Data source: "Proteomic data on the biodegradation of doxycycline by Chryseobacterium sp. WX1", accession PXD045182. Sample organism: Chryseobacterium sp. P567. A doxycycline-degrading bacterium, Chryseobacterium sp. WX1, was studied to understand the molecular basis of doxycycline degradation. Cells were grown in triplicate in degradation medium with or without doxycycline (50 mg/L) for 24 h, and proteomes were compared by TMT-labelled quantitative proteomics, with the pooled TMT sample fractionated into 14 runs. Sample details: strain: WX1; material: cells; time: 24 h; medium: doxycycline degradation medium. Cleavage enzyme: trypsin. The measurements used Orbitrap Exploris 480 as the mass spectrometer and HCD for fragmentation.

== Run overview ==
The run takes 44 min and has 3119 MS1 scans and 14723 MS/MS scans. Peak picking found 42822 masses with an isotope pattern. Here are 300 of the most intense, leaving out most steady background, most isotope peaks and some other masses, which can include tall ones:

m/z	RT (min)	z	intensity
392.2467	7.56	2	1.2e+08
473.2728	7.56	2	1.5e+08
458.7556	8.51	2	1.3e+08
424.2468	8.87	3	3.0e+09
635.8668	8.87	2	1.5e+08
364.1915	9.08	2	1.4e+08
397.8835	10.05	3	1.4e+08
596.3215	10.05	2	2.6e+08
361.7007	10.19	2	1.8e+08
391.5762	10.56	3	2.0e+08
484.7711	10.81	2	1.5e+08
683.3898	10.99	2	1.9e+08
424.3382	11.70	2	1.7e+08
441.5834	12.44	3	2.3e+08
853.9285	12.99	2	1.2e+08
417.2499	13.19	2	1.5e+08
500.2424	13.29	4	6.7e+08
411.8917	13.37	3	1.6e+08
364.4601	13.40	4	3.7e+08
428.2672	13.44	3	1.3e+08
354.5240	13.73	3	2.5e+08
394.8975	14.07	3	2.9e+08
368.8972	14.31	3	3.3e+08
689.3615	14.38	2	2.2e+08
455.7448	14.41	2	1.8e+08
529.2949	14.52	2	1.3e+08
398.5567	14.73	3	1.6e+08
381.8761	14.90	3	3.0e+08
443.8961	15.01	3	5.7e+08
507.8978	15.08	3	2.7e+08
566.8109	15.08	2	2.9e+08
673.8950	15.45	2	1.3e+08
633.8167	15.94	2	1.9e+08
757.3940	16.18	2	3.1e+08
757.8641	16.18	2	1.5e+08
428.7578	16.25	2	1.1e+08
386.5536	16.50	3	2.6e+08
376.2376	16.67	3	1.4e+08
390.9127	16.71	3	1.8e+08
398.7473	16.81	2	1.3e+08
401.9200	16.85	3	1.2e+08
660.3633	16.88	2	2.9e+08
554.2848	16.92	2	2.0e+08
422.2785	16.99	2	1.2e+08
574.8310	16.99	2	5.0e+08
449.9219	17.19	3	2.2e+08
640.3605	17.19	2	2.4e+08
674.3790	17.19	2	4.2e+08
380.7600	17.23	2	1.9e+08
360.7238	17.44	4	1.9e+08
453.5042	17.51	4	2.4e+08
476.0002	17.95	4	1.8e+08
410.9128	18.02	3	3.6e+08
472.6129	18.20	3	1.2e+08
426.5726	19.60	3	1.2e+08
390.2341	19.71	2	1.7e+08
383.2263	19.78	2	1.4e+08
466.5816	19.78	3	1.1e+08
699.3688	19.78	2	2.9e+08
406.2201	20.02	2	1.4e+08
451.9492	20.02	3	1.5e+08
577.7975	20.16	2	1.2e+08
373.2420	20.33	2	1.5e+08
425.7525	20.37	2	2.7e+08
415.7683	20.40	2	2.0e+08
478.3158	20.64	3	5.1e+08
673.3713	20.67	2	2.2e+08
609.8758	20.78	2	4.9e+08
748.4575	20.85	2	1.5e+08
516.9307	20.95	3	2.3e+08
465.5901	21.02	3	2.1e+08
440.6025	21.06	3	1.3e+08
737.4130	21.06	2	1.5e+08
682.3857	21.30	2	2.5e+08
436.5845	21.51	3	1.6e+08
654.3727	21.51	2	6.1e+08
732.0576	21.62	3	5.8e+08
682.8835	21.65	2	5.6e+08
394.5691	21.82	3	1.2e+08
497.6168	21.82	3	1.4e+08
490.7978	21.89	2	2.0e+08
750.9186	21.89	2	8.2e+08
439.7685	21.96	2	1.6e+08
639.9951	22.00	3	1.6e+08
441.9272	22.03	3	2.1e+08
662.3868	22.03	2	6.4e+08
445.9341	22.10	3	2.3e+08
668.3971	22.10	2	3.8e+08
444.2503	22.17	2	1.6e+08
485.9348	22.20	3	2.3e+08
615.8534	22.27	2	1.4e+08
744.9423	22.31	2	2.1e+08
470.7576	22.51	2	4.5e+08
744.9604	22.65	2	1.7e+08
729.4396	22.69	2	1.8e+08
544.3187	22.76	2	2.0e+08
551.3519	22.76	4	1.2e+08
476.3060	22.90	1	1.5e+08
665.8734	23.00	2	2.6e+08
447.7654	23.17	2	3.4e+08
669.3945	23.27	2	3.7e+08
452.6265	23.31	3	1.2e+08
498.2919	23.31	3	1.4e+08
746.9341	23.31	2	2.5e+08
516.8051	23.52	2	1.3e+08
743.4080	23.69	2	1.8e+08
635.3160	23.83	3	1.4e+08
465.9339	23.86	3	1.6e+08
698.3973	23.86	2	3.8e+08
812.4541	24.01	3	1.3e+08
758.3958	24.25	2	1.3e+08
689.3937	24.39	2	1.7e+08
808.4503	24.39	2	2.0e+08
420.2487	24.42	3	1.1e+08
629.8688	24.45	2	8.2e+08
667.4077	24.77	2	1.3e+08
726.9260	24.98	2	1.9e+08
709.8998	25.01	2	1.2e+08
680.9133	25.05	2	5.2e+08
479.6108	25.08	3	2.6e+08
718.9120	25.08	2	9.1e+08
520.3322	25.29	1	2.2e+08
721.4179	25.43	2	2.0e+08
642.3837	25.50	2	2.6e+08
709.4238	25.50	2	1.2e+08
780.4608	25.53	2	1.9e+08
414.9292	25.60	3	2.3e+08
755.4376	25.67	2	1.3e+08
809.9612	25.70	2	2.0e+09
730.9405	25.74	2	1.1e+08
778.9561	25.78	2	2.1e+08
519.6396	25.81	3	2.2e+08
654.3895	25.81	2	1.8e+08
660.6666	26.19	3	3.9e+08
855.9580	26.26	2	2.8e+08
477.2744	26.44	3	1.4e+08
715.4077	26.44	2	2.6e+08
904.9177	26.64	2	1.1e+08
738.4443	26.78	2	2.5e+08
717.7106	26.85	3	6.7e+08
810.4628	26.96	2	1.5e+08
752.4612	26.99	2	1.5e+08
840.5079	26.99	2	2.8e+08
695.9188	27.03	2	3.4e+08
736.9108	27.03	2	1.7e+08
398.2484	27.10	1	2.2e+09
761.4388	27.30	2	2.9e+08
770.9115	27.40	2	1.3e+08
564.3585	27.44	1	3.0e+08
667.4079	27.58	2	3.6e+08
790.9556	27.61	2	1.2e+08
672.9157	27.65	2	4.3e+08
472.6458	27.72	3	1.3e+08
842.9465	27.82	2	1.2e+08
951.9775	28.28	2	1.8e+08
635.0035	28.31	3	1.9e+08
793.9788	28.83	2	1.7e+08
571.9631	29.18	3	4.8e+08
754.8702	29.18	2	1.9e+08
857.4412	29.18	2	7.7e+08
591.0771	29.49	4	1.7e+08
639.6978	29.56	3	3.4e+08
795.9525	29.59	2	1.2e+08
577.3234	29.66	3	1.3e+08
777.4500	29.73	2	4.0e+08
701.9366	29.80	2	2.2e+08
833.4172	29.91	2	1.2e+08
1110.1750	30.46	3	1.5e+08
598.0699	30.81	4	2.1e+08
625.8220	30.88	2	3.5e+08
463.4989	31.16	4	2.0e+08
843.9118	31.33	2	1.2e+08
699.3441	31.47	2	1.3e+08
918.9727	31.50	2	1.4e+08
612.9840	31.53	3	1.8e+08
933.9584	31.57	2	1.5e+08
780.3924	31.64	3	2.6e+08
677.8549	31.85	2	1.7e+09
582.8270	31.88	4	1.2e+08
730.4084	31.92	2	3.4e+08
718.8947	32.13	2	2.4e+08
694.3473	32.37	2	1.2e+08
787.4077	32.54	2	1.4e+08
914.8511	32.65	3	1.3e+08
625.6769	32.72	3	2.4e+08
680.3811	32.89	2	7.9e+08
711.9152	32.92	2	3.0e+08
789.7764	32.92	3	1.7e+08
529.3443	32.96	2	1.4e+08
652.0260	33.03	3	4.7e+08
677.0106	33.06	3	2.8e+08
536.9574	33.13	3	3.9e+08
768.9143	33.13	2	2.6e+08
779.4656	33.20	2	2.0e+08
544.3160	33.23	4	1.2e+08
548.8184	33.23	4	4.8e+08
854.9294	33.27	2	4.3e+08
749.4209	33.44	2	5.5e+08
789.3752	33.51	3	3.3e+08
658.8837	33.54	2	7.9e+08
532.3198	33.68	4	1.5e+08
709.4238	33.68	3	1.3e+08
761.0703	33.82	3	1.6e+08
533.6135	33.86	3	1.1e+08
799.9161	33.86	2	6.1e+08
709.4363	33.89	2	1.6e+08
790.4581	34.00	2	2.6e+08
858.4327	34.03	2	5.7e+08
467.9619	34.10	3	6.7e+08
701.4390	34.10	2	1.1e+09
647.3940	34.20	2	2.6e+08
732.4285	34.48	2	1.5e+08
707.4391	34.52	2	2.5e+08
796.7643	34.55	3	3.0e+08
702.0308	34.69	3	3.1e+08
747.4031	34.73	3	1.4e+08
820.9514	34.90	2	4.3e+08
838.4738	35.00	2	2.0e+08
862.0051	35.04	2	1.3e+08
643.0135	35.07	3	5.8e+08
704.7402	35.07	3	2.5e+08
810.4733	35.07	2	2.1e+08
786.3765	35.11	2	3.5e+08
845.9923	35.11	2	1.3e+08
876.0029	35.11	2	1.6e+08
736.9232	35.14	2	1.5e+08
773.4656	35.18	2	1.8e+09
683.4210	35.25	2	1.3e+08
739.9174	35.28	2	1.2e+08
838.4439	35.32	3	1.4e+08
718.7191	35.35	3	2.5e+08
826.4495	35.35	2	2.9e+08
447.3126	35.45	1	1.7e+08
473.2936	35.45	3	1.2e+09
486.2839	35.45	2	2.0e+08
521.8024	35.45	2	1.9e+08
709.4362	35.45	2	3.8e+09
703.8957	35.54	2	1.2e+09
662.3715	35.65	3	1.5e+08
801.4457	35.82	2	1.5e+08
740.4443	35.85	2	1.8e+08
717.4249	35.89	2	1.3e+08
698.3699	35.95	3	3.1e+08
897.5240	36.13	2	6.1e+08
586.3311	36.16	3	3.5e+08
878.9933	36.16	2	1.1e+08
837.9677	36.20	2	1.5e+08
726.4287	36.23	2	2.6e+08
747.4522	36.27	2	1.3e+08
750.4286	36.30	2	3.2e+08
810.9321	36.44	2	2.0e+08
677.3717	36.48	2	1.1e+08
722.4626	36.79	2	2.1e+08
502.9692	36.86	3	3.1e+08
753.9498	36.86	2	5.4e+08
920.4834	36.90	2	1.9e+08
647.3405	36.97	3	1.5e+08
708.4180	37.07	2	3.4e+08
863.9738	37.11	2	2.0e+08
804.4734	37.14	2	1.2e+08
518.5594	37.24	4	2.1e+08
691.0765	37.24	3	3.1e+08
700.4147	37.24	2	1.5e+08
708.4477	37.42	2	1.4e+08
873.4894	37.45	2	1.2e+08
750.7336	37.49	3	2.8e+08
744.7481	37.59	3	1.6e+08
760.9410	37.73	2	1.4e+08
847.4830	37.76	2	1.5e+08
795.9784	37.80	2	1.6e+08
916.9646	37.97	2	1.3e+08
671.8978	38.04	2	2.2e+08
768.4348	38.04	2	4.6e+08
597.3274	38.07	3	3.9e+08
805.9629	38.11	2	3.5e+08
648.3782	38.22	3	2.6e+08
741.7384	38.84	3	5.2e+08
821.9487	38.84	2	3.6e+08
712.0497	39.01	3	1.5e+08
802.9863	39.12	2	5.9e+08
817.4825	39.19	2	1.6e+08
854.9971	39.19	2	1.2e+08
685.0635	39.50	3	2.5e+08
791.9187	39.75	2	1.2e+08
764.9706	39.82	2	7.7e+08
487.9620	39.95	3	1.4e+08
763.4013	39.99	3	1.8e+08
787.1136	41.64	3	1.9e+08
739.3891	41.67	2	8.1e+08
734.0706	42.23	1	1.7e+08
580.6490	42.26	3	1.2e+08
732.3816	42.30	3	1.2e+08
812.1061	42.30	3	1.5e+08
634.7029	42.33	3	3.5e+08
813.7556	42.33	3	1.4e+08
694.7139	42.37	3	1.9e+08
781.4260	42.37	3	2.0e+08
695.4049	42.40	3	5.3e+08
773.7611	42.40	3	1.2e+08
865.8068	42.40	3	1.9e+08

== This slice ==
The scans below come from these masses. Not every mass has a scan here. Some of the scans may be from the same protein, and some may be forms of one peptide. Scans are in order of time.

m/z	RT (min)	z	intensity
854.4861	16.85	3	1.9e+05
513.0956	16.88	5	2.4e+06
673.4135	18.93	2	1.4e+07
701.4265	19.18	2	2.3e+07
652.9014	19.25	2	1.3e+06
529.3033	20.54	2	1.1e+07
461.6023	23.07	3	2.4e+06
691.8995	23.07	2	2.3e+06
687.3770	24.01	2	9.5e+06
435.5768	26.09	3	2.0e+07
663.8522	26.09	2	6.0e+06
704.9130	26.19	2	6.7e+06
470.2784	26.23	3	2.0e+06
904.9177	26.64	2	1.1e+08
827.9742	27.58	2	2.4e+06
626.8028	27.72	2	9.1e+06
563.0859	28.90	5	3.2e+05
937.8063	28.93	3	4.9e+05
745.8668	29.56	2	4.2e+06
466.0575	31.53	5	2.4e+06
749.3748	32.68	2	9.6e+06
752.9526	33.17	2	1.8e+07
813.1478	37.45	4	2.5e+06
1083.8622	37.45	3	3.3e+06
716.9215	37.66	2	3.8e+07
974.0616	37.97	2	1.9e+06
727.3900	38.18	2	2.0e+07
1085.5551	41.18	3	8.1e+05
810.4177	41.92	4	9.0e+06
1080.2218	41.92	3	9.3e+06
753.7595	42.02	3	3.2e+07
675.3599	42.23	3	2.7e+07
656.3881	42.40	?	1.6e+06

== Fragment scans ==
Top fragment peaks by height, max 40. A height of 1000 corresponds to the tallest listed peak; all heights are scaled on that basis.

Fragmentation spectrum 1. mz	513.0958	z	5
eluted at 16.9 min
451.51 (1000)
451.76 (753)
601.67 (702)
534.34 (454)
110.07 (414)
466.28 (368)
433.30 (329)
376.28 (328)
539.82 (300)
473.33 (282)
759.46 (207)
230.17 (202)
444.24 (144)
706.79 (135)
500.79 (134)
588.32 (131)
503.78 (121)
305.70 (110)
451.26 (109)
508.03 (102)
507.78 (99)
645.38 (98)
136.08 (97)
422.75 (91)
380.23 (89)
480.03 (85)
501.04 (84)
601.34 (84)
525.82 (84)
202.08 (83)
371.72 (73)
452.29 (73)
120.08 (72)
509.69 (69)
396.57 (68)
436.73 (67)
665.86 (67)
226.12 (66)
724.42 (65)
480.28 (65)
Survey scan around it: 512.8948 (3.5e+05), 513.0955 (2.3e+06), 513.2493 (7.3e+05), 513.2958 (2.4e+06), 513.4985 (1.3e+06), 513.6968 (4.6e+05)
Identified fragments: imm. H at 110.07, imm. F at 120.08, int. PQ at 226.12, cleaved tag at 230.17, y5-17^2 at 371.72, y1 at 376.28, y5^2 at 380.23, y2 at 433.30, b7^3 at 444.24, b4^2 at 466.28, precursor-17^5 at 509.69, y3 at 534.34, b5^2 at 539.82, int. DK(tmt)D at 588.32, b9^3 at 601.67, y4-17 at 645.38, b7^2 at 665.86, y5 at 759.46
First choice: (tmt)-K(tmt)QSEFHDK(tmt)DPQTGK(tmt) [near certain]
Protein: a variant or close relative of Gliding motility protein GldM (EG352_19755, A0AAD0Z2L6, Chryseobacterium indologenes)

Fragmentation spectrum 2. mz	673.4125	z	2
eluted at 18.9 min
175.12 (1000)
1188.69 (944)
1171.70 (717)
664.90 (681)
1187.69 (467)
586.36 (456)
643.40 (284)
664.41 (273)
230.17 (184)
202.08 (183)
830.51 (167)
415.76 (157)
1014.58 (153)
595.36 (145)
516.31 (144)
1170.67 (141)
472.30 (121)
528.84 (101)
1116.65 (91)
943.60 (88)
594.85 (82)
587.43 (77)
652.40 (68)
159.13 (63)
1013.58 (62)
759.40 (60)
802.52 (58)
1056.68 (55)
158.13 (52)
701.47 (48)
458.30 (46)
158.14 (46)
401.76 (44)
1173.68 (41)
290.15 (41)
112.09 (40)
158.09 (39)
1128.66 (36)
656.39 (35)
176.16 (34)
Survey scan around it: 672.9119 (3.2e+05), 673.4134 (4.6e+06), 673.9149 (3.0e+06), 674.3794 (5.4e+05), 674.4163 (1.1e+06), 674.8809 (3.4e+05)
Identified fragments: imm. R-17 at 112.09, y1-17 at 158.09, y1 at 175.12, cleaved tag at 230.17, y2 at 290.15, b4^2 at 472.30, y4 at 516.31, b5^2 at 528.84, b6^2 at 586.36, b1 at 587.43, precursor-18^2 at 664.41, precursor-17^2 at 664.90, b2 at 701.47, y6 at 759.40, a3 at 802.52, b3 at 830.51, b4 at 943.60, b5 at 1056.68, b6 at 1171.70
First choice: (tmt)-K(tmt)NEILDR [very likely]
Protein: Ribonuclease Y (rny, A0A411DLU8, Chryseobacterium indologenes)

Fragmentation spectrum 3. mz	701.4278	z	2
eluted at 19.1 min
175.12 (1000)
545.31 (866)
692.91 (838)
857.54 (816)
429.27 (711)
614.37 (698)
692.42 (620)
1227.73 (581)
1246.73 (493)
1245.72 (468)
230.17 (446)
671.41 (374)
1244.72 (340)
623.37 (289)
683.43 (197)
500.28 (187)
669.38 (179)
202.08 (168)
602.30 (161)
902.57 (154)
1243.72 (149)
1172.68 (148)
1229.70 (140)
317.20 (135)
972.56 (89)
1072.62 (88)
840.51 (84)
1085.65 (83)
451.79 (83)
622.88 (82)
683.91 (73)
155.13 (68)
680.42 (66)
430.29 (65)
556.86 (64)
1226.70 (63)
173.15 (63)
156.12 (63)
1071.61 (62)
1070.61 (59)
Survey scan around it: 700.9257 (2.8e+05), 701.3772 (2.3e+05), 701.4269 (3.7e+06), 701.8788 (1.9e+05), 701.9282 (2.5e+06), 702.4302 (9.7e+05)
Identified fragments: y1 at 175.12, cleaved tag at 230.17, b1 at 317.20, y5^2 at 429.27, b2 at 430.29, b4^2 at 451.79, y4 at 500.28, b3 at 545.31, b6^2 at 556.86, b7^2 at 614.37, int. IDK(tmt)P at 683.43, precursor-18^2 at 692.42, precursor-17^2 at 692.91, y5-17 at 840.51, y5 at 857.54, b4 at 902.57, y6 at 972.56, y7 at 1085.65, b7 at 1227.73
First choice: (tmt)-SIDK(tmt)PIDR [near certain]
Protein: 3-hydroxyacyl-CoA dehydrogenase/enoyl-CoA hydratase family protein (EU348_21955, A0A411DTQ5, Chryseobacterium indologenes)

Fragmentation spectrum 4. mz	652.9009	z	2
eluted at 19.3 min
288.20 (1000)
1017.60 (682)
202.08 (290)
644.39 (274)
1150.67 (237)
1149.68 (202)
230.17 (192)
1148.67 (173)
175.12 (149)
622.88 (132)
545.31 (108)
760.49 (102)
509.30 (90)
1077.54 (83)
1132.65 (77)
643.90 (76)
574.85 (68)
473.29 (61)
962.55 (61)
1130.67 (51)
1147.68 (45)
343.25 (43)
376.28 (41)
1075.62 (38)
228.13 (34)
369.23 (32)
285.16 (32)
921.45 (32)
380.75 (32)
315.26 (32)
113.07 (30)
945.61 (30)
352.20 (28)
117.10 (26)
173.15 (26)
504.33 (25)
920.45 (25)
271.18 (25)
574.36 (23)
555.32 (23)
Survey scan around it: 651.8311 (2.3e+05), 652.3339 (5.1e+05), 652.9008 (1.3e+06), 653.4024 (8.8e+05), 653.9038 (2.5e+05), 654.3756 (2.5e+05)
Identified fragments: y1 at 175.12, cleaved tag at 230.17, y2-17 at 271.18, y2 at 288.20, a1 at 315.26, b1 at 343.25, y4^2 at 380.75, int. DK(tmt) at 473.29, b5^2 at 509.30, b3 at 545.31, precursor-18^2 at 643.90, precursor-17^2 at 644.39, y4 at 760.49, y6 at 962.55, b5 at 1017.60
First choice: (tmt)-LSDK(tmt)DIR [likely]
Protein: Glucosidase (EU348_14800, A0A411DPU0, Chryseobacterium indologenes), if the peptide is right

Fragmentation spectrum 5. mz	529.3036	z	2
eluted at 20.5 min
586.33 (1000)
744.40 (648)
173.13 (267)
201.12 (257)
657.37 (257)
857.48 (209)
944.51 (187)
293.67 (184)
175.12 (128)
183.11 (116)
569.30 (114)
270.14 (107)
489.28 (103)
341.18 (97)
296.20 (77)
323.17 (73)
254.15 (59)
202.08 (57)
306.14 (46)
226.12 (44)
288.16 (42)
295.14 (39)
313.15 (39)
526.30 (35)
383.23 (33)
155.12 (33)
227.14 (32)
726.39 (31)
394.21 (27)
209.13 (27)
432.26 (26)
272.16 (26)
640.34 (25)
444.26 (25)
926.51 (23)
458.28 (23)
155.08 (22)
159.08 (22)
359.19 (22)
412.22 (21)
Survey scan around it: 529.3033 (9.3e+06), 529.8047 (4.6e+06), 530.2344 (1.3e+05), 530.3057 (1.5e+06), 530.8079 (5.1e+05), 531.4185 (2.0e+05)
Identified fragments: int. PG at 155.08, int. SA at 159.08, a2 at 173.13, y1 at 175.12, b2-18 at 183.11, b2 at 201.12, int. APG at 226.12, int. LSA-18 at 254.15, int. SLS-18 at 270.14, int. LSA at 272.16, int. SLS at 288.16, y6^2 at 293.67, b3-18 at 296.20, int. SAPG at 313.15, int. SLSA at 359.19, b4-18 at 383.23, int. PGASV at 412.22, y4 at 432.26, y5 at 489.28, y6-17 at 569.30, y6 at 586.33, y7-17 at 640.34, y7 at 657.37, y8-18 at 726.39, y8 at 744.40, y9 at 857.48, y10-18 at 926.51, y10 at 944.51
First choice: LSLSAPGASVR [near certain]
Protein: Gliding motility protein GldM (EG352_19755, A0AAD0Z2L6, Chryseobacterium indologenes)

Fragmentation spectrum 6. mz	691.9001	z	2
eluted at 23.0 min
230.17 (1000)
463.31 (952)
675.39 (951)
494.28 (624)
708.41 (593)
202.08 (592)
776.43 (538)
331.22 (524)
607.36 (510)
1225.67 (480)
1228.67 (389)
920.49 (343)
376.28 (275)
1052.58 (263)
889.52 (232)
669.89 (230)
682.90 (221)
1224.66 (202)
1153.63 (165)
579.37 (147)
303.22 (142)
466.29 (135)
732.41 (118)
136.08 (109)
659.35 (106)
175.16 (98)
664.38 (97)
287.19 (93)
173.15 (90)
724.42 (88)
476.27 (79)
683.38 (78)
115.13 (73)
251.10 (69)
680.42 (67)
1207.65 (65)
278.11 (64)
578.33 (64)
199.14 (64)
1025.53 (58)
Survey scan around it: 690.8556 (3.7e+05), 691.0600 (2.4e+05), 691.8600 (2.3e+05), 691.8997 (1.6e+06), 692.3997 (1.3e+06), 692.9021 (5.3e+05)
Identified fragments: imm. Y at 136.08, cleaved tag at 230.17, a1 at 303.22, b1 at 331.22, y1 at 376.28, y2 at 463.31, a2 at 466.29, b2-18 at 476.27, b2 at 494.28, y3 at 578.33, a3 at 579.37, b3 at 607.36, y4 at 675.39, a4 at 680.42, precursor-18^2 at 682.90, precursor-17^2 at 683.38, b4 at 708.41, y5 at 776.43, y6 at 889.52, b6 at 920.49, y7 at 1052.58
First choice: (tmt)-TYITPDSK(tmt) [near certain]
Protein: YaiO family outer membrane beta-barrel protein (yaiO, A0A411DL75, Chryseobacterium indologenes)

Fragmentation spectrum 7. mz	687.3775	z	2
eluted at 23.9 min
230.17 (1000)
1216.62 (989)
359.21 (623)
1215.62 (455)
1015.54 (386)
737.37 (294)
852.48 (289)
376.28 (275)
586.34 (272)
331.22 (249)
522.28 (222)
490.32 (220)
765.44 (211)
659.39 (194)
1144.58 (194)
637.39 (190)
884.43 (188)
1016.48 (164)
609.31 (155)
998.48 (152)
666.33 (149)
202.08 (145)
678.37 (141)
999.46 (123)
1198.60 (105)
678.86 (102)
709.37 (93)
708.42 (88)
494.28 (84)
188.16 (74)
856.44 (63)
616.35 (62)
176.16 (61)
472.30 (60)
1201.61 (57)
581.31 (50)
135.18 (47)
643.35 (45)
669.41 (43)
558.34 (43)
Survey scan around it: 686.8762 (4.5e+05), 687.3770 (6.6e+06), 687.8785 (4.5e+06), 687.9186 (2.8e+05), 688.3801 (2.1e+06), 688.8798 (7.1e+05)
Identified fragments: cleaved tag at 230.17, a1 at 331.22, b1 at 359.21, y1 at 376.28, y2 at 490.32, a2 at 494.28, b2 at 522.28, a3 at 581.31, b3 at 609.31, y3 at 637.39, b4 at 666.33, precursor-18^2 at 678.37, precursor-17^2 at 678.86, y4 at 708.42, a5 at 709.37, b5 at 737.37, y5 at 765.44, y6 at 852.48, a6 at 856.44, b6 at 884.43, b7 at 998.48, y7 at 1015.54
First choice: (tmt)-EYSGAFNK(tmt) [near certain]
Protein: LTA synthase family protein (EU348_05520, A0A411DK09, Chryseobacterium indologenes)

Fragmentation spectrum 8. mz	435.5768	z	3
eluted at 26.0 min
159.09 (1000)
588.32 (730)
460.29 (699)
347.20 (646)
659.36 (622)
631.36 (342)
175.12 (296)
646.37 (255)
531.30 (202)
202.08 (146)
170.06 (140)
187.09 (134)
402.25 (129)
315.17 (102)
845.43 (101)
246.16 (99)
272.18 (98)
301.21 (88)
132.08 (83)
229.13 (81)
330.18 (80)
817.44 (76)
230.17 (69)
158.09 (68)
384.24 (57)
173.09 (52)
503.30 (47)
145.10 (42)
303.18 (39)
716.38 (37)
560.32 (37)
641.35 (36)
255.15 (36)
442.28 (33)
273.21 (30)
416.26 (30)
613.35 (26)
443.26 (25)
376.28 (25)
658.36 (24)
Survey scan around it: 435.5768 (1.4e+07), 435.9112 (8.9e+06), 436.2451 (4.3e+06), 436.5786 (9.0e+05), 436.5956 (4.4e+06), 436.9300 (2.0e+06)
Identified fragments: int. TA-28 at 145.10, y1-17 at 158.09, imm. W at 159.09, int. TA at 173.09, y1 at 175.12, y2-17 at 229.13, cleaved tag at 230.17, y2 at 246.16, a1 at 273.21, b1 at 301.21, y5-17^2 at 315.17, y3-17 at 330.18, y3 at 347.20, b2-18 at 384.24, b2 at 402.25, y4-18 at 442.28, y4-17 at 443.26, y4 at 460.29, a3 at 503.30, b3 at 531.30, a4 at 560.32, b4 at 588.32, a5 at 631.36, b5-18 at 641.35, y5 at 646.37, b5 at 659.36, a6 at 817.44, b6 at 845.43
First choice: (tmt)-ATEGAWITAR [near certain]
Protein: Large ribosomal subunit protein uL16 (rplP, A0A1Z3W7F3, Chryseobacterium indologenes)

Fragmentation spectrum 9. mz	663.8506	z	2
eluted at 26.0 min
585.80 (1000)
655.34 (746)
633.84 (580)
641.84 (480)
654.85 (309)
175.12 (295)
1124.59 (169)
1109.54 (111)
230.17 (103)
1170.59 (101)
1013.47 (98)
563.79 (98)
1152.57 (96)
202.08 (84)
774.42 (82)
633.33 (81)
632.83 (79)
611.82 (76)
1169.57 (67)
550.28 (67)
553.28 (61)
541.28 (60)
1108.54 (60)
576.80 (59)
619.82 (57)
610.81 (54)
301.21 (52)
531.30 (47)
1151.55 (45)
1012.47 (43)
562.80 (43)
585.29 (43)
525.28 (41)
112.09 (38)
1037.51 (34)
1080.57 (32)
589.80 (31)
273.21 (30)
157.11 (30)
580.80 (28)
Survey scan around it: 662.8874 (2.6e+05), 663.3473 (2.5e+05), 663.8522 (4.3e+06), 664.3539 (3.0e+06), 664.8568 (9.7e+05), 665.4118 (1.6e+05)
Identified fragments: -
First choice: no peptide assigned

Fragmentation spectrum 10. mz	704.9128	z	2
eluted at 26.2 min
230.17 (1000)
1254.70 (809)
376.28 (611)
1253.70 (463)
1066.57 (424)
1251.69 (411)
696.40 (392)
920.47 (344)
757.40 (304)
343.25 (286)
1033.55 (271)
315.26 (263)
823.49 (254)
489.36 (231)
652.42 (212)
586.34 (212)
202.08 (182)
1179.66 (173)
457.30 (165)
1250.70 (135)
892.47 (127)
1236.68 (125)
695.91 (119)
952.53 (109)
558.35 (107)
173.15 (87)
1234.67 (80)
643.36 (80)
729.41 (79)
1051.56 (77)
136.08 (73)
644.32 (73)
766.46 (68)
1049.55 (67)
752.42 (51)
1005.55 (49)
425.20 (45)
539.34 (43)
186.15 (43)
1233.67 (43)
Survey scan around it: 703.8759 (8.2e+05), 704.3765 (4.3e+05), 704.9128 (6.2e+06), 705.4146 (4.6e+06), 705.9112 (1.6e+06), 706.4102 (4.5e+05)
Identified fragments: imm. Y at 136.08, cleaved tag at 230.17, a1 at 315.26, b1 at 343.25, y1 at 376.28, b2 at 457.30, y2 at 489.36, a3 at 558.35, b3 at 586.34, b4 at 643.36, y3 at 652.42, precursor-18^2 at 695.91, precursor-17^2 at 696.40, a5 at 729.41, b5 at 757.40, y4 at 766.46, y5 at 823.49, a6 at 892.47, b6 at 920.47, y6 at 952.53, a7 at 1005.55, b7 at 1033.55, y7-17 at 1049.55, y7 at 1066.57
First choice: (tmt)-INEGNYIK(tmt) [near certain]
Protein: Fructose-1,6-bisphosphatase class 1 (fbp, A0A1Z3W3B3, Chryseobacterium indologenes)

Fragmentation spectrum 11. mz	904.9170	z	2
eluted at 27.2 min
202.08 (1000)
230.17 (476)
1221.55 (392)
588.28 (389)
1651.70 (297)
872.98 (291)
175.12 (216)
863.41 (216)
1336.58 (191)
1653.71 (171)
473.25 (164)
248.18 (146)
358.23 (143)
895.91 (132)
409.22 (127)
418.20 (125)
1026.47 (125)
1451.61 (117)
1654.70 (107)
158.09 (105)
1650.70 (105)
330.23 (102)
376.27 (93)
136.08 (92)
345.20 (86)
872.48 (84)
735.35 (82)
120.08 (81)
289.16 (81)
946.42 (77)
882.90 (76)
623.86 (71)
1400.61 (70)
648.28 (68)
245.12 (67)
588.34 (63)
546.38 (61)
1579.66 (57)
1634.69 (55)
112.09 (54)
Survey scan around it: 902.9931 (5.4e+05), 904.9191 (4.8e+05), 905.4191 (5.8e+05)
Identified fragments: imm. R-17 at 112.09, imm. F at 120.08, imm. Y at 136.08, y1-17 at 158.09, y1 at 175.12, cleaved tag at 230.17, y2-17 at 245.12, a1 at 330.23, b1 at 358.23, y3 at 409.22, b2 at 473.25, b3 at 588.28, b4 at 735.35, b5 at 863.41, precursor-18^2 at 895.91, y8 at 946.42, b6 at 1026.47, y10 at 1221.55, y11 at 1336.58, b10 at 1400.61, y12 at 1451.61
First choice: (tmt)-QDDFQYSTGEFSR [near certain]
Protein: Fructose-1,6-bisphosphatase class 1 (fbp, A0A1Z3W3B3, Chryseobacterium indologenes)

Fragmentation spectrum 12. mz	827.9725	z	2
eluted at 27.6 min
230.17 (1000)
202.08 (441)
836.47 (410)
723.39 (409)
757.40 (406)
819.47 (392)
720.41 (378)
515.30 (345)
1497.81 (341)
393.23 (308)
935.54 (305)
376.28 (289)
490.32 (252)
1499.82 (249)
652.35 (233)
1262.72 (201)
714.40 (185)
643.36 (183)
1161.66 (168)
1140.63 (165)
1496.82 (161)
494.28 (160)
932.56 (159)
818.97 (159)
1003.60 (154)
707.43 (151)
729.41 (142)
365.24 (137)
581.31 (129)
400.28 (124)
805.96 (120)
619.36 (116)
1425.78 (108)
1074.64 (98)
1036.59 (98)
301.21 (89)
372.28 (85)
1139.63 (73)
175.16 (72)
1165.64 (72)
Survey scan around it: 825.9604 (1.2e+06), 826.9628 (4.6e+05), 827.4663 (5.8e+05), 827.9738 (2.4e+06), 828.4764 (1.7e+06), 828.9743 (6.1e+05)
Identified fragments: cleaved tag at 230.17, a1 at 365.24, y1 at 376.28, b1 at 393.23, y2 at 490.32, b2 at 494.28, b3 at 581.31, y3 at 619.36, b4 at 652.35, y4 at 720.41, b5 at 723.39, precursor-18^2 at 818.97, y5 at 819.47, b6 at 836.47, y6 at 932.56, b7 at 935.54, y7 at 1003.60, b8 at 1036.59, y8 at 1074.64, y9 at 1161.66, b9 at 1165.64, y10 at 1262.72
First choice: (tmt)-YTSAALVTENK(tmt) [near certain]
Protein: Histidine ammonia-lyase (hutH, A0A411DPB9, Chryseobacterium indologenes)

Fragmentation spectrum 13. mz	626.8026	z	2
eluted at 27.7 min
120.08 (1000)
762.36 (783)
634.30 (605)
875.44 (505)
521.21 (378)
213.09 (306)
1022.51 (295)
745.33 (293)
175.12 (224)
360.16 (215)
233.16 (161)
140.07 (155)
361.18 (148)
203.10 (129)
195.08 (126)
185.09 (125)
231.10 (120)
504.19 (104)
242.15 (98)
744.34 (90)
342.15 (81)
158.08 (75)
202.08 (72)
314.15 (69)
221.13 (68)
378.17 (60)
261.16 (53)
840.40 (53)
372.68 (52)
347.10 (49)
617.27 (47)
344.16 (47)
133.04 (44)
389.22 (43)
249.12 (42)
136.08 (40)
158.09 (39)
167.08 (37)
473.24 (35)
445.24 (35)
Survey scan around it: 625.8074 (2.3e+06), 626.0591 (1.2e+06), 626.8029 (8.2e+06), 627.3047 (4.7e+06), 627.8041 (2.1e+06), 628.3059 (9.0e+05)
Identified fragments: imm. F at 120.08, imm. C(cam) at 133.04, y1-17 at 158.09, y1 at 175.12, a2 at 203.10, b2-18 at 213.09, int. TF-28 at 221.13, b2 at 231.10, int. FL-28 at 233.16, int. LQ at 242.15, int. TF at 249.12, int. FL at 261.16, y3-17 at 344.16, int. C(cam)GE at 347.10, b3-18 at 360.16, y3 at 361.18, y6-18^2 at 372.68, b3 at 378.17, int. FLQ at 389.22, b4-18 at 473.24, y4-17 at 504.19, y4 at 521.21, y5-17 at 617.27, y5 at 634.30, y6-18 at 744.34, y6-17 at 745.33, y6 at 762.36, y7 at 875.44, y8 at 1022.51
First choice: ETFLQLC(cam)GER [near certain]
Protein: 3-hydroxyacyl-CoA dehydrogenase/enoyl-CoA hydratase family protein (EU348_21955, A0A411DTQ5, Chryseobacterium indologenes)

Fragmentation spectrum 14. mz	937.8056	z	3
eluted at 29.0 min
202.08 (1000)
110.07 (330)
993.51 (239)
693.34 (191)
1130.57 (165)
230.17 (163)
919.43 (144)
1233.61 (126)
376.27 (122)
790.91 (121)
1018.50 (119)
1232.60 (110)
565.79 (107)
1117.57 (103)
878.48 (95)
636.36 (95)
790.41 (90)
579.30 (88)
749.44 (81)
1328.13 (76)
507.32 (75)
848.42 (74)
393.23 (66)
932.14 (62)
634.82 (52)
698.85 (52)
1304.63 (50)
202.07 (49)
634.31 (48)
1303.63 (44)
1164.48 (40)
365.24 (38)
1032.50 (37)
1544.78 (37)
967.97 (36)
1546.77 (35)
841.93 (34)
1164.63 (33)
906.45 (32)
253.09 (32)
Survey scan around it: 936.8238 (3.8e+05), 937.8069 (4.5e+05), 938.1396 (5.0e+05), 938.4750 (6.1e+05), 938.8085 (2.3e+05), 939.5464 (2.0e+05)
Identified fragments: imm. H at 110.07, cleaved tag at 230.17, int. HD at 253.09, a1 at 365.24, y1 at 376.27, b1 at 393.23, y2 at 507.32, y7^2 at 565.79, b3 at 579.30, y8^2 at 634.31, y8^2 M+1 at 634.82, y3 at 636.36, b4 at 693.34, y4 at 749.44, y5 at 878.48, b6 at 919.43, precursor-17^3 at 932.14, y6 at 993.51, b7 at 1018.50, b8 at 1117.57, y7 at 1130.57, b9 at 1232.60, b9 M+1 at 1233.61, b10 at 1303.63, b10 M+1 at 1304.63, b13 at 1544.78
First choice: (tmt)-YGENPEVVN(deam)AIGAHHDEIEMK(tmt) [near certain]
Protein: Ribonuclease Y (rny, A0A411DLU8, Chryseobacterium indologenes)

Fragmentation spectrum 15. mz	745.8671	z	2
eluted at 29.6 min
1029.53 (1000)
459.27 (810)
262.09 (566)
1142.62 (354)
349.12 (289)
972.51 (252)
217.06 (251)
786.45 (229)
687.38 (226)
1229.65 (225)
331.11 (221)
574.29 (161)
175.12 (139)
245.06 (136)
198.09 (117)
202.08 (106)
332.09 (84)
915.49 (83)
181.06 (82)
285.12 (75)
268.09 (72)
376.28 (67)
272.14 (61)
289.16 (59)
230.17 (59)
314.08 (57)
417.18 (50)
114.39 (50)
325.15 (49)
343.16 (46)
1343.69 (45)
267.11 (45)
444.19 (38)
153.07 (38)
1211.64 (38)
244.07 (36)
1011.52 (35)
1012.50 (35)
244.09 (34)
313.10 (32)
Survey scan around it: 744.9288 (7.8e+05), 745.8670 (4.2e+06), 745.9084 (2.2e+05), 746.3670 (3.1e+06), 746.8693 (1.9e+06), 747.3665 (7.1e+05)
Identified fragments: y1 at 175.12, b2-64 at 198.09, b2-18 at 244.07, int. GGE at 244.09, b2-17 at 245.06, b2 at 262.09, y2-17 at 272.14, b3-64 at 285.12, y2 at 289.16, b3-18 at 331.11, b3-17 at 332.09, int. GGEV at 343.16, b3 at 349.12, b4-18 at 444.19, y4 at 459.27, y5 at 574.29, y6 at 687.38, y7 at 786.45, y8 at 915.49, y9 at 972.51, y10-18 at 1011.52, y10-17 at 1012.50, y10 at 1029.53, y11 at 1142.62, y12-18 at 1211.64, y12 at 1229.65, y13 at 1343.69
First choice: M(ox)NSLGGEVLDGLNR [near certain]
Protein: 3-hydroxyacyl-CoA dehydrogenase/enoyl-CoA hydratase family protein (EU348_21955, A0A411DTQ5, Chryseobacterium indologenes)

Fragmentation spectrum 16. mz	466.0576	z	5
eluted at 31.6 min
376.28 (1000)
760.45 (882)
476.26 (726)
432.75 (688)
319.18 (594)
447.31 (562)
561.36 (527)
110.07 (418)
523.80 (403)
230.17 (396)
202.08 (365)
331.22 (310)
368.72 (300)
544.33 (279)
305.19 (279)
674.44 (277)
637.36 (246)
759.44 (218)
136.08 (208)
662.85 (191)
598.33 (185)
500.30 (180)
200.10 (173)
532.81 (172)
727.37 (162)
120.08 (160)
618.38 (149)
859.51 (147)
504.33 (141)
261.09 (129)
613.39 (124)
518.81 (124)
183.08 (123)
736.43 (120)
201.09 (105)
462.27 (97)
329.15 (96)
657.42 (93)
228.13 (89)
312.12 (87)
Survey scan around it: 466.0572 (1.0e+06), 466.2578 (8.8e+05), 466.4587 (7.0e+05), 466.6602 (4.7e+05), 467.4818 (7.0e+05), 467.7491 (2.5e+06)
Identified fragments: imm. H at 110.07, int. EA-18 at 183.08, int. QA at 200.10, int. EA at 201.09, int. VQ at 228.13, cleaved tag at 230.17, int. ME at 261.09, b4^2 at 319.18, int. EAQ at 329.15, b5^2 at 368.72, y1 at 376.28, b6^2 at 432.75, y2 at 447.31, b7^2 at 476.26, b3 at 500.30, b8-18^2 at 523.80, b8^2 at 532.81, y3-17 at 544.33, y3 at 561.36, b9^2 at 598.33, b4 at 637.36, y4-17 at 657.42, b10^2 at 662.85, y4 at 674.44, b11^2 at 727.37, b5 at 736.43
First choice: (tmt)-AQAHVQSIMEEAQLNAK(tmt) [near certain]
Protein: a variant or close relative of Ribonuclease Y (rny, A0A411DLU8, Chryseobacterium indologenes)

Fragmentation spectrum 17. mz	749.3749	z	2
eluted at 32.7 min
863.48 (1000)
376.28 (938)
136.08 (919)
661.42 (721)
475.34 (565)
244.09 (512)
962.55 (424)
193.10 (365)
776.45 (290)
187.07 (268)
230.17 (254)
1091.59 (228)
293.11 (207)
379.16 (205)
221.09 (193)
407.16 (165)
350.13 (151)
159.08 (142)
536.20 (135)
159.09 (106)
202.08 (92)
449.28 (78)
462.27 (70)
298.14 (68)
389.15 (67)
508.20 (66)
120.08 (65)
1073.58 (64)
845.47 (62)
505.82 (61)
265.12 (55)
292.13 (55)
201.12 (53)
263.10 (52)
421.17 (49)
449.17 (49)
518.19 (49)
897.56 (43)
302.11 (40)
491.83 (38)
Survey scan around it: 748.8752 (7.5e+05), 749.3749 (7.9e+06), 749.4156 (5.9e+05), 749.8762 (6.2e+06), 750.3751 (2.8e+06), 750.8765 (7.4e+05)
Identified fragments: imm. Y at 136.08, a2 at 159.08, imm. W at 159.09, b2 at 187.07, int. GY-28 at 193.10, int. GY at 221.09, cleaved tag at 230.17, b3 at 244.09, int. YE-28 at 265.12, int. AGY at 292.13, int. YE at 293.11, int. DW at 302.11, int. GYE at 350.13, y1 at 376.28, a4 at 379.16, b4-18 at 389.15, b4 at 407.16, int. AGYE at 421.17, y2 at 475.34, a5 at 508.20, b5-18 at 518.19, b5 at 536.20, y3 at 661.42, y4 at 776.45, y5-18 at 845.47, y5 at 863.48, y6 at 962.55, y7-18 at 1073.58, y7 at 1091.59
First choice: DAGYEVSDWVK(tmt) [near certain]
Protein: 3-hydroxyacyl-CoA dehydrogenase/enoyl-CoA hydratase family protein (EU348_21955, A0A411DTQ5, Chryseobacterium indologenes)

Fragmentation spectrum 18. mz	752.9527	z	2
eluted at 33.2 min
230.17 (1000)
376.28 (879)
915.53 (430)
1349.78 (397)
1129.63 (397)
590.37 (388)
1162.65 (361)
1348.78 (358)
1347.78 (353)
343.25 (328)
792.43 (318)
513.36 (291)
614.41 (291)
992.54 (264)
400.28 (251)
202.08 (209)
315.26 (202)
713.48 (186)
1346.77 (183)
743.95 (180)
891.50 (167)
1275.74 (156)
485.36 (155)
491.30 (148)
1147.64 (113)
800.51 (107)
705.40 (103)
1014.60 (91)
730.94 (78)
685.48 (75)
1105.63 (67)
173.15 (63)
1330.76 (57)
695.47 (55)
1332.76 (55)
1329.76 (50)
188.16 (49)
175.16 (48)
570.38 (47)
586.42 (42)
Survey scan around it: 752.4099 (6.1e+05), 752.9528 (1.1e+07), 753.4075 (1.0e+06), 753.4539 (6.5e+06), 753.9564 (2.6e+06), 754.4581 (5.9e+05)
Identified fragments: cleaved tag at 230.17, a1 at 315.26, b1 at 343.25, y1 at 376.28, b2 at 400.28, a3 at 485.36, y2 at 491.30, b3 at 513.36, a4 at 586.42, y3 at 590.37, b4 at 614.41, a5 at 685.48, b5-18 at 695.47, y4 at 705.40, b5 at 713.48, precursor-18^2 at 743.95, y5 at 792.43, b6 at 800.51, y6 at 891.50, b7 at 915.53, y7 at 992.54, b8 at 1014.60, y8 at 1105.63, b9 at 1129.63, y9 at 1162.65
First choice: (tmt)-LGLTVSDVDK(tmt) [near certain]
Protein: 3-hydroxyacyl-CoA dehydrogenase/enoyl-CoA hydratase family protein (EU348_21955, A0A411DTQ5, Chryseobacterium indologenes)

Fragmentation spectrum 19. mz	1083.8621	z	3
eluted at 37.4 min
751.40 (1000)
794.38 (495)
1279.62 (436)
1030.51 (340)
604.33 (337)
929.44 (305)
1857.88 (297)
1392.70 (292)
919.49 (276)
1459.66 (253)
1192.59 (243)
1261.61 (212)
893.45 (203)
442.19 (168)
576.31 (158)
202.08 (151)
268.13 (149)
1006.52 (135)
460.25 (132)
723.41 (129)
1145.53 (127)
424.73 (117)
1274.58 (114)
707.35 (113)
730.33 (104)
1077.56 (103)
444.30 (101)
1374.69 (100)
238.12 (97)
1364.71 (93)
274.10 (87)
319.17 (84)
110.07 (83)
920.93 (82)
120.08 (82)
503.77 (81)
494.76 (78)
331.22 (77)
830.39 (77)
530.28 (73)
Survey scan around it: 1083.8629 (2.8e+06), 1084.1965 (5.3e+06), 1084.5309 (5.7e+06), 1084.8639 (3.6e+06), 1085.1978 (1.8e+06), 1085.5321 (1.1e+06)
Identified fragments: imm. H at 110.07, imm. F at 120.08, int. SAD at 274.10, y3 at 319.17, b1 at 331.22, int. PASAD at 442.19, b2 at 444.30, y6 at 576.31, b3 at 604.33, y7 at 707.35, a4 at 723.41, y14^2 at 730.33, b4 at 751.40, y8 at 794.38, y16^2 at 830.39, y9 at 893.45, b6 at 919.49, y18-17^2 at 920.93, y18^2 at 929.44, b7 at 1006.52, y10 at 1030.51, b8 at 1077.56, y11 at 1145.53, b9 at 1192.59, b10-18 at 1261.61, y12 at 1274.58, b10 at 1279.62, a11 at 1364.71, b11-18 at 1374.69, b11 at 1392.70, y14 at 1459.66, y18 at 1857.88
First choice: (tmt)-TLC(cam)FPASADSIPTSLGQEDHVSMGSISGR [near certain]
Protein: Histidine ammonia-lyase (hutH, A0A411DPB9, Chryseobacterium indologenes)

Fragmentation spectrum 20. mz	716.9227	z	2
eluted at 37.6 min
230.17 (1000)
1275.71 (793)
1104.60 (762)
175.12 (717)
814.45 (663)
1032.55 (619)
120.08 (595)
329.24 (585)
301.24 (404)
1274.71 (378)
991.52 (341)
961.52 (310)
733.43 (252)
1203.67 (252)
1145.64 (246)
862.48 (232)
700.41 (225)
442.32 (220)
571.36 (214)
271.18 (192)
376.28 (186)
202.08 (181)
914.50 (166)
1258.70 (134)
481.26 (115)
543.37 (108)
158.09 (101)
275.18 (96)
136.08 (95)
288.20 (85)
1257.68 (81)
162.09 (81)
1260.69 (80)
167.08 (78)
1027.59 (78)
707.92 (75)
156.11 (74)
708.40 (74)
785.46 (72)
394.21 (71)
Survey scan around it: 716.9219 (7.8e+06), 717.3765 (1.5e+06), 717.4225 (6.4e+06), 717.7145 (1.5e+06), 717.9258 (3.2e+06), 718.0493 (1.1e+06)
Identified fragments: imm. F at 120.08, y1-17 at 158.09, y1 at 175.12, cleaved tag at 230.17, y2-17 at 271.18, y2 at 288.20, a1 at 301.24, b1 at 329.24, b2 at 442.32, a3 at 543.37, b3 at 571.36, b4 at 700.41, precursor-18^2 at 707.92, precursor-17^2 at 708.40, y6 at 733.43, b5 at 814.45, y7 at 862.48, b6 at 961.52, y8 at 991.52, b7 at 1032.55, y9 at 1104.60, b8 at 1145.64
First choice: (tmt)-VIEENFAILR [near certain]
Protein: Histidine ammonia-lyase (hutH, A0A411DPB9, Chryseobacterium indologenes)

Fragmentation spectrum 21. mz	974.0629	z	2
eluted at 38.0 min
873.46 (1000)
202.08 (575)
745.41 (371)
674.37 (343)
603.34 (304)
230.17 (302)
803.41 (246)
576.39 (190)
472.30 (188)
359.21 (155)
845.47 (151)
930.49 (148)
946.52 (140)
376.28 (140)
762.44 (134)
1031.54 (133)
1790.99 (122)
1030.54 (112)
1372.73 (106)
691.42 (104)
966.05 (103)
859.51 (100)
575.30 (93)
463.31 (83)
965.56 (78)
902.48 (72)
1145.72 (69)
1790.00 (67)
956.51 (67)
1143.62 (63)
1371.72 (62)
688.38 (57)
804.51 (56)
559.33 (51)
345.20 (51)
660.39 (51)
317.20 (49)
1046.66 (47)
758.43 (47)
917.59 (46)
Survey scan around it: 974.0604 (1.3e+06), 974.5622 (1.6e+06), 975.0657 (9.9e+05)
Identified fragments: cleaved tag at 230.17, b1 at 317.20, y1 at 376.28, y2 at 463.31, b4 at 575.30, y3 at 576.39, a5 at 660.39, b5 at 688.38, y4 at 691.42, b6 at 803.41, y5 at 804.51, b7 at 902.48, y6 at 917.59, b8 at 1030.54, b8 M+1 at 1031.54, b9 at 1143.62, b11 at 1371.72
First choice: (tmt)-SGSNIDVQIIDLSK(tmt) [toss-up]; alternatively (tmt)-SGSNIDVQIIDISK(tmt) [toss-up]
Protein: Uncharacterized protein (EU348_18085, A0A411DRI6, Chryseobacterium indologenes)

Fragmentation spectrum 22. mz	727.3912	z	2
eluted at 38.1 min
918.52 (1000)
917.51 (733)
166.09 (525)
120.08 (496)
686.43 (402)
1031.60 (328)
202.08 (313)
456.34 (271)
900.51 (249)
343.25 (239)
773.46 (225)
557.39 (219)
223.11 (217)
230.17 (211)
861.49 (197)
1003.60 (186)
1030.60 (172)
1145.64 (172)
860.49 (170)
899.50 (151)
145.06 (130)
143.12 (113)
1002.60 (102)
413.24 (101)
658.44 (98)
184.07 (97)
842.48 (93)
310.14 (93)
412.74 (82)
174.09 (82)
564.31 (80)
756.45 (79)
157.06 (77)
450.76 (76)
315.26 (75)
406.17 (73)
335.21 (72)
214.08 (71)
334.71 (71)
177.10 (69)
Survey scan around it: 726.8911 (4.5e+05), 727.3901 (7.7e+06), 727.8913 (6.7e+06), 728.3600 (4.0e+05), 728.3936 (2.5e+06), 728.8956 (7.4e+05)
Identified fragments: imm. F at 120.08, int. SG at 145.06, y1 at 166.09, int. NS-28 at 174.09, int. NS-18 at 184.07, int. NS at 202.08, y2 at 223.11, cleaved tag at 230.17, y3 at 310.14, a1 at 315.26, b1 at 343.25, y4-18 at 406.17, b2 at 456.34, b3 at 557.39, b4 at 686.43, b5 at 773.46, b6-18 at 842.48, b6 at 860.49, b7-18 at 899.50, b7 at 917.51, a8 at 1002.60, b8 at 1030.60
First choice: (tmt)-LLTESSGLNSGF [near certain]
Protein: Histidine ammonia-lyase (hutH, A0A411DPB9, Chryseobacterium indologenes)

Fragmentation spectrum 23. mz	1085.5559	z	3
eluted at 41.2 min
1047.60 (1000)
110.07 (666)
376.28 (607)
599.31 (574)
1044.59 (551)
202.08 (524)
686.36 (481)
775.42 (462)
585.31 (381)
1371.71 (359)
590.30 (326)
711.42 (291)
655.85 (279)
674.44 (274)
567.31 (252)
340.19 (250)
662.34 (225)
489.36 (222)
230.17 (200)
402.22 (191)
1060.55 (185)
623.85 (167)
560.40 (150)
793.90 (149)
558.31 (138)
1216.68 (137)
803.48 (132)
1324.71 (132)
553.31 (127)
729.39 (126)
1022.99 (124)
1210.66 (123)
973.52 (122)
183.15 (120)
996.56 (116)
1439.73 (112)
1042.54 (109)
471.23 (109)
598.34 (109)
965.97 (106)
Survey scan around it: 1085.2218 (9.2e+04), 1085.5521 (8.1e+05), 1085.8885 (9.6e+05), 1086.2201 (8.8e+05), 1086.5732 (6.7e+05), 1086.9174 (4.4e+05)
Identified fragments: imm. H at 110.07, cleaved tag at 230.17, y1 at 376.28, b2 at 402.22, y2 at 489.36, y3 at 560.40, b9-18^2 at 590.30, b4-64 at 598.34, b9^2 at 599.31, b10^2 at 655.85, b4 at 662.34, y4 at 674.44, b5-64 at 711.42, b11^2 at 729.39, b5 at 775.42, b12^2 at 793.90, y5 at 803.48, b16^2 at 965.97, b7 at 973.52, b8-64 at 996.56, b17^2 at 1022.99, b8-18 at 1042.54, y7 at 1047.60, b8 at 1060.55, y8 at 1210.66, y9 at 1324.71, y10 at 1439.73
First choice: (tmt)-GDIM(ox)IPTSHIFEGTADNYPFENALK(tmt) [near certain]
Protein: Uncharacterized protein (EU348_18085, A0A411DRI6, Chryseobacterium indologenes)

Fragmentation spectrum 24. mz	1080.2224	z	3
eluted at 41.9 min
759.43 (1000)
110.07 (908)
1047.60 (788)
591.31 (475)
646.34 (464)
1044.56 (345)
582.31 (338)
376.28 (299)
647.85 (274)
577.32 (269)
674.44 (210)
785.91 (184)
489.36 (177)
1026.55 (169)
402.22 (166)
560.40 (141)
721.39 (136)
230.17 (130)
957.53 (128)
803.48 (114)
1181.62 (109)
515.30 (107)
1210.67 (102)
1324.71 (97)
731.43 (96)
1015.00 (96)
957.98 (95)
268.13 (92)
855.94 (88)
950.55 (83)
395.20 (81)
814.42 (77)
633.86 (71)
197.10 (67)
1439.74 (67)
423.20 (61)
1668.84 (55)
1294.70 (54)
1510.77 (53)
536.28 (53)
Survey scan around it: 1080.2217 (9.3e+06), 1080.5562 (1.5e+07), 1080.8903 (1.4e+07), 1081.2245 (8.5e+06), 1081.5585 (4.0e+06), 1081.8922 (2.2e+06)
Against scan 23, the neutral mass is about 16.00 Da lighter. Recurring here: scan 23's y2, y3, y4, y5, y7, y8, y9 and y10. Moved by the same mass, divided by the ion's charge: scan 23's b4 to 646.34, b5 to 759.43, b7 to 957.53, b8 to 1044.56, b9^2 to 591.31.
Identified fragments: imm. H at 110.07, cleaved tag at 230.17, y1 at 376.28, b2 at 402.22, int. PTSH at 423.20, y2 at 489.36, b3 at 515.30, int. PTSHI at 536.28, y3 at 560.40, b9-18^2 at 582.31, b9^2 at 591.31, b4 at 646.34, b10^2 at 647.85, y4 at 674.44, b11^2 at 721.39, a5 at 731.43, b5 at 759.43, b12^2 at 785.91, y5 at 803.48, b13^2 at 814.42, b14-18^2 at 855.94, y6 at 950.55, b7 at 957.53, b16^2 at 957.98, b17^2 at 1015.00, b8-18 at 1026.55, b8 at 1044.56, y7 at 1047.60, b9 at 1181.62, y8 at 1210.67, b10 at 1294.70, y9 at 1324.71, y10 at 1439.74, y11 at 1510.77, y13 at 1668.84
First choice: (tmt)-GDIMIPTSHIFEGTADNYPFENALK(tmt) [near certain]
Protein: Uncharacterized protein (EU348_18085, A0A411DRI6, Chryseobacterium indologenes)

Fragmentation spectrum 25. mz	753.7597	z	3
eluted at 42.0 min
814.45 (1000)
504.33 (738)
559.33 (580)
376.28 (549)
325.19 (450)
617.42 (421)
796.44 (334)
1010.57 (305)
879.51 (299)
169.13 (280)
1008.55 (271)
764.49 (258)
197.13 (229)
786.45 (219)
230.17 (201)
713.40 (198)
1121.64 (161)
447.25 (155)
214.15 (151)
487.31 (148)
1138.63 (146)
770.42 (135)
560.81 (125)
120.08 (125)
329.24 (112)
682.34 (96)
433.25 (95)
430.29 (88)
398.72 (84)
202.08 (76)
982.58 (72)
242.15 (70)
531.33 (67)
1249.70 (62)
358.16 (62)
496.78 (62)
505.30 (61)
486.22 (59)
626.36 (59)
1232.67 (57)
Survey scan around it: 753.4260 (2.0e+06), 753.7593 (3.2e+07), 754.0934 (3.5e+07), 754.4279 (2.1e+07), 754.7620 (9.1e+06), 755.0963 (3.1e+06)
Identified fragments: imm. F at 120.08, int. PV-28 at 169.13, int. PV at 197.13, int. QL-28 at 214.15, cleaved tag at 230.17, int. QL at 242.15, int. PVQ at 325.19, b1 at 329.24, int. LED at 358.16, y1 at 376.28, b2 at 430.29, int. QLED at 486.22, y2-17 at 487.31, y2 at 504.33, a3 at 531.33, b3 at 559.33, y3 at 617.42, int. PVQLED at 682.34, b5 at 713.40, y4 at 764.49, a6 at 786.45, b6-18 at 796.44, b6 at 814.45, y5 at 879.51, a8 at 982.58, y6 at 1008.55, b8 at 1010.57, y7 at 1121.64, b9 at 1138.63, y8-17 at 1232.67, y8 at 1249.70
First choice: (tmt)-VTEPGTPVQLEDFLQK(tmt) [toss-up]; alternatively (tmt)-VTEPGTPVQIEDFLQK(tmt) [toss-up]
Protein: Fructose-1,6-bisphosphatase class 1 (fbp, A0A1Z3W3B3, Chryseobacterium indologenes)

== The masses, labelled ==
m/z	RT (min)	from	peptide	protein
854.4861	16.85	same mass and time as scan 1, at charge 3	(tmt)-K(tmt)QSEFHDK(tmt)DPQTGK(tmt)	a variant or close relative of Gliding motility protein GldM (A0AAD0Z2L6)
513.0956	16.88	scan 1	(tmt)-K(tmt)QSEFHDK(tmt)DPQTGK(tmt)	a variant or close relative of Gliding motility protein GldM (A0AAD0Z2L6)
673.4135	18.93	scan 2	(tmt)-K(tmt)NEILDR	rny
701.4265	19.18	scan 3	(tmt)-SIDK(tmt)PIDR	3-hydroxyacyl-CoA dehydrogenase/enoyl-CoA hydratase family protein (A0A411DTQ5)
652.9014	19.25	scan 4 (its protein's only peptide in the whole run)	(tmt)-LSDK(tmt)DIR (uncertain)	Glucosidase (A0A411DPU0), if the peptide is right (rests on one peptide)
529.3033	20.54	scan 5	LSLSAPGASVR	Gliding motility protein GldM (A0AAD0Z2L6)
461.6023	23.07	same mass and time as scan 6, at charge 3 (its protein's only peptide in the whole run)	(tmt)-TYITPDSK(tmt)	yaiO (rests on one peptide)
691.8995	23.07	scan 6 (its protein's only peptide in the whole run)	(tmt)-TYITPDSK(tmt)	yaiO (rests on one peptide)
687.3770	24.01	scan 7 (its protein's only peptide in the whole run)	(tmt)-EYSGAFNK(tmt)	LTA synthase family protein (A0A411DK09) (rests on one peptide)
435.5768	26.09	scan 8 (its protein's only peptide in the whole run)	(tmt)-ATEGAWITAR	rplP (rests on one peptide)
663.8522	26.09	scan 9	no label	-
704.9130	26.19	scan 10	(tmt)-INEGNYIK(tmt)	fbp
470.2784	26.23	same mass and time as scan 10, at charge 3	(tmt)-INEGNYIK(tmt)	fbp
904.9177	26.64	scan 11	(tmt)-QDDFQYSTGEFSR	fbp
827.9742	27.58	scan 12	(tmt)-YTSAALVTENK(tmt)	hutH
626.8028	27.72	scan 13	ETFLQLC(cam)GER	3-hydroxyacyl-CoA dehydrogenase/enoyl-CoA hydratase family protein (A0A411DTQ5)
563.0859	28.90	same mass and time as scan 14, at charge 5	(tmt)-YGENPEVVN(deam)AIGAHHDEIEMK(tmt)	rny
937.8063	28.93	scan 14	(tmt)-YGENPEVVN(deam)AIGAHHDEIEMK(tmt)	rny
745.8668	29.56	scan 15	M(ox)NSLGGEVLDGLNR	3-hydroxyacyl-CoA dehydrogenase/enoyl-CoA hydratase family protein (A0A411DTQ5)
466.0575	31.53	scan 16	(tmt)-AQAHVQSIMEEAQLNAK(tmt)	a variant or close relative of rny
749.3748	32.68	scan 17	DAGYEVSDWVK(tmt)	3-hydroxyacyl-CoA dehydrogenase/enoyl-CoA hydratase family protein (A0A411DTQ5)
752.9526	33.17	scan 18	(tmt)-LGLTVSDVDK(tmt)	3-hydroxyacyl-CoA dehydrogenase/enoyl-CoA hydratase family protein (A0A411DTQ5)
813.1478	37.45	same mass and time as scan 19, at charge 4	(tmt)-TLC(cam)FPASADSIPTSLGQEDHVSMGSISGR	hutH
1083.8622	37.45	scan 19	(tmt)-TLC(cam)FPASADSIPTSLGQEDHVSMGSISGR	hutH
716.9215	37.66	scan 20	(tmt)-VIEENFAILR	hutH
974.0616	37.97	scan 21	(tmt)-SGSNIDVQIIDLSK(tmt) (I or L uncertain)	Uncharacterized protein (A0A411DRI6)
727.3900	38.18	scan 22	(tmt)-LLTESSGLNSGF	hutH
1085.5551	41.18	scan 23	(tmt)-GDIM(ox)IPTSHIFEGTADNYPFENALK(tmt)	Uncharacterized protein (A0A411DRI6)
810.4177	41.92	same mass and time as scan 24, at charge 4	(tmt)-GDIMIPTSHIFEGTADNYPFENALK(tmt)	Uncharacterized protein (A0A411DRI6)
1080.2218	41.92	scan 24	(tmt)-GDIMIPTSHIFEGTADNYPFENALK(tmt)	Uncharacterized protein (A0A411DRI6)
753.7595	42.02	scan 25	(tmt)-VTEPGTPVQLEDFLQK(tmt) (I or L uncertain)	fbp
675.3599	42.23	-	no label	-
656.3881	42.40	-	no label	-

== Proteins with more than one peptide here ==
- Scans 1 and 5: 2 peptides of Gliding motility protein GldM (EG352_19755, A0AAD0Z2L6, Chryseobacterium indologenes) or of its close relatives.
- Scans 2, 14 and 16: 3 peptides of Ribonuclease Y (rny, A0A411DLU8, Chryseobacterium indologenes) or of its close relatives.
- Scans 3, 13, 15, 17 and 18: 5 peptides of 3-hydroxyacyl-CoA dehydrogenase/enoyl-CoA hydratase family protein (EU348_21955, A0A411DTQ5, Chryseobacterium indologenes). These scans cover residues 228-237, 345-352, 424-434, 503-516 and 770-779 of its 797 residues.
- Scans 10, 11 and 25: 3 peptides of Fructose-1,6-bisphosphatase class 1 (fbp, A0A1Z3W3B3, Chryseobacterium indologenes). These scans cover residues 17-29, 142-157 and 213-220 of its 338 residues.
- Scans 12, 19, 20 and 22: 4 peptides of Histidine ammonia-lyase (hutH, A0A411DPB9, Chryseobacterium indologenes). These scans cover residues 365-376, 381-420 and 455-464 of its 497 residues.
- Scans 21, 23 and 24: 2 peptides of Uncharacterized protein (EU348_18085, A0A411DRI6, Chryseobacterium indologenes). These scans cover residues 334-347 and 416-440 of its 563 residues.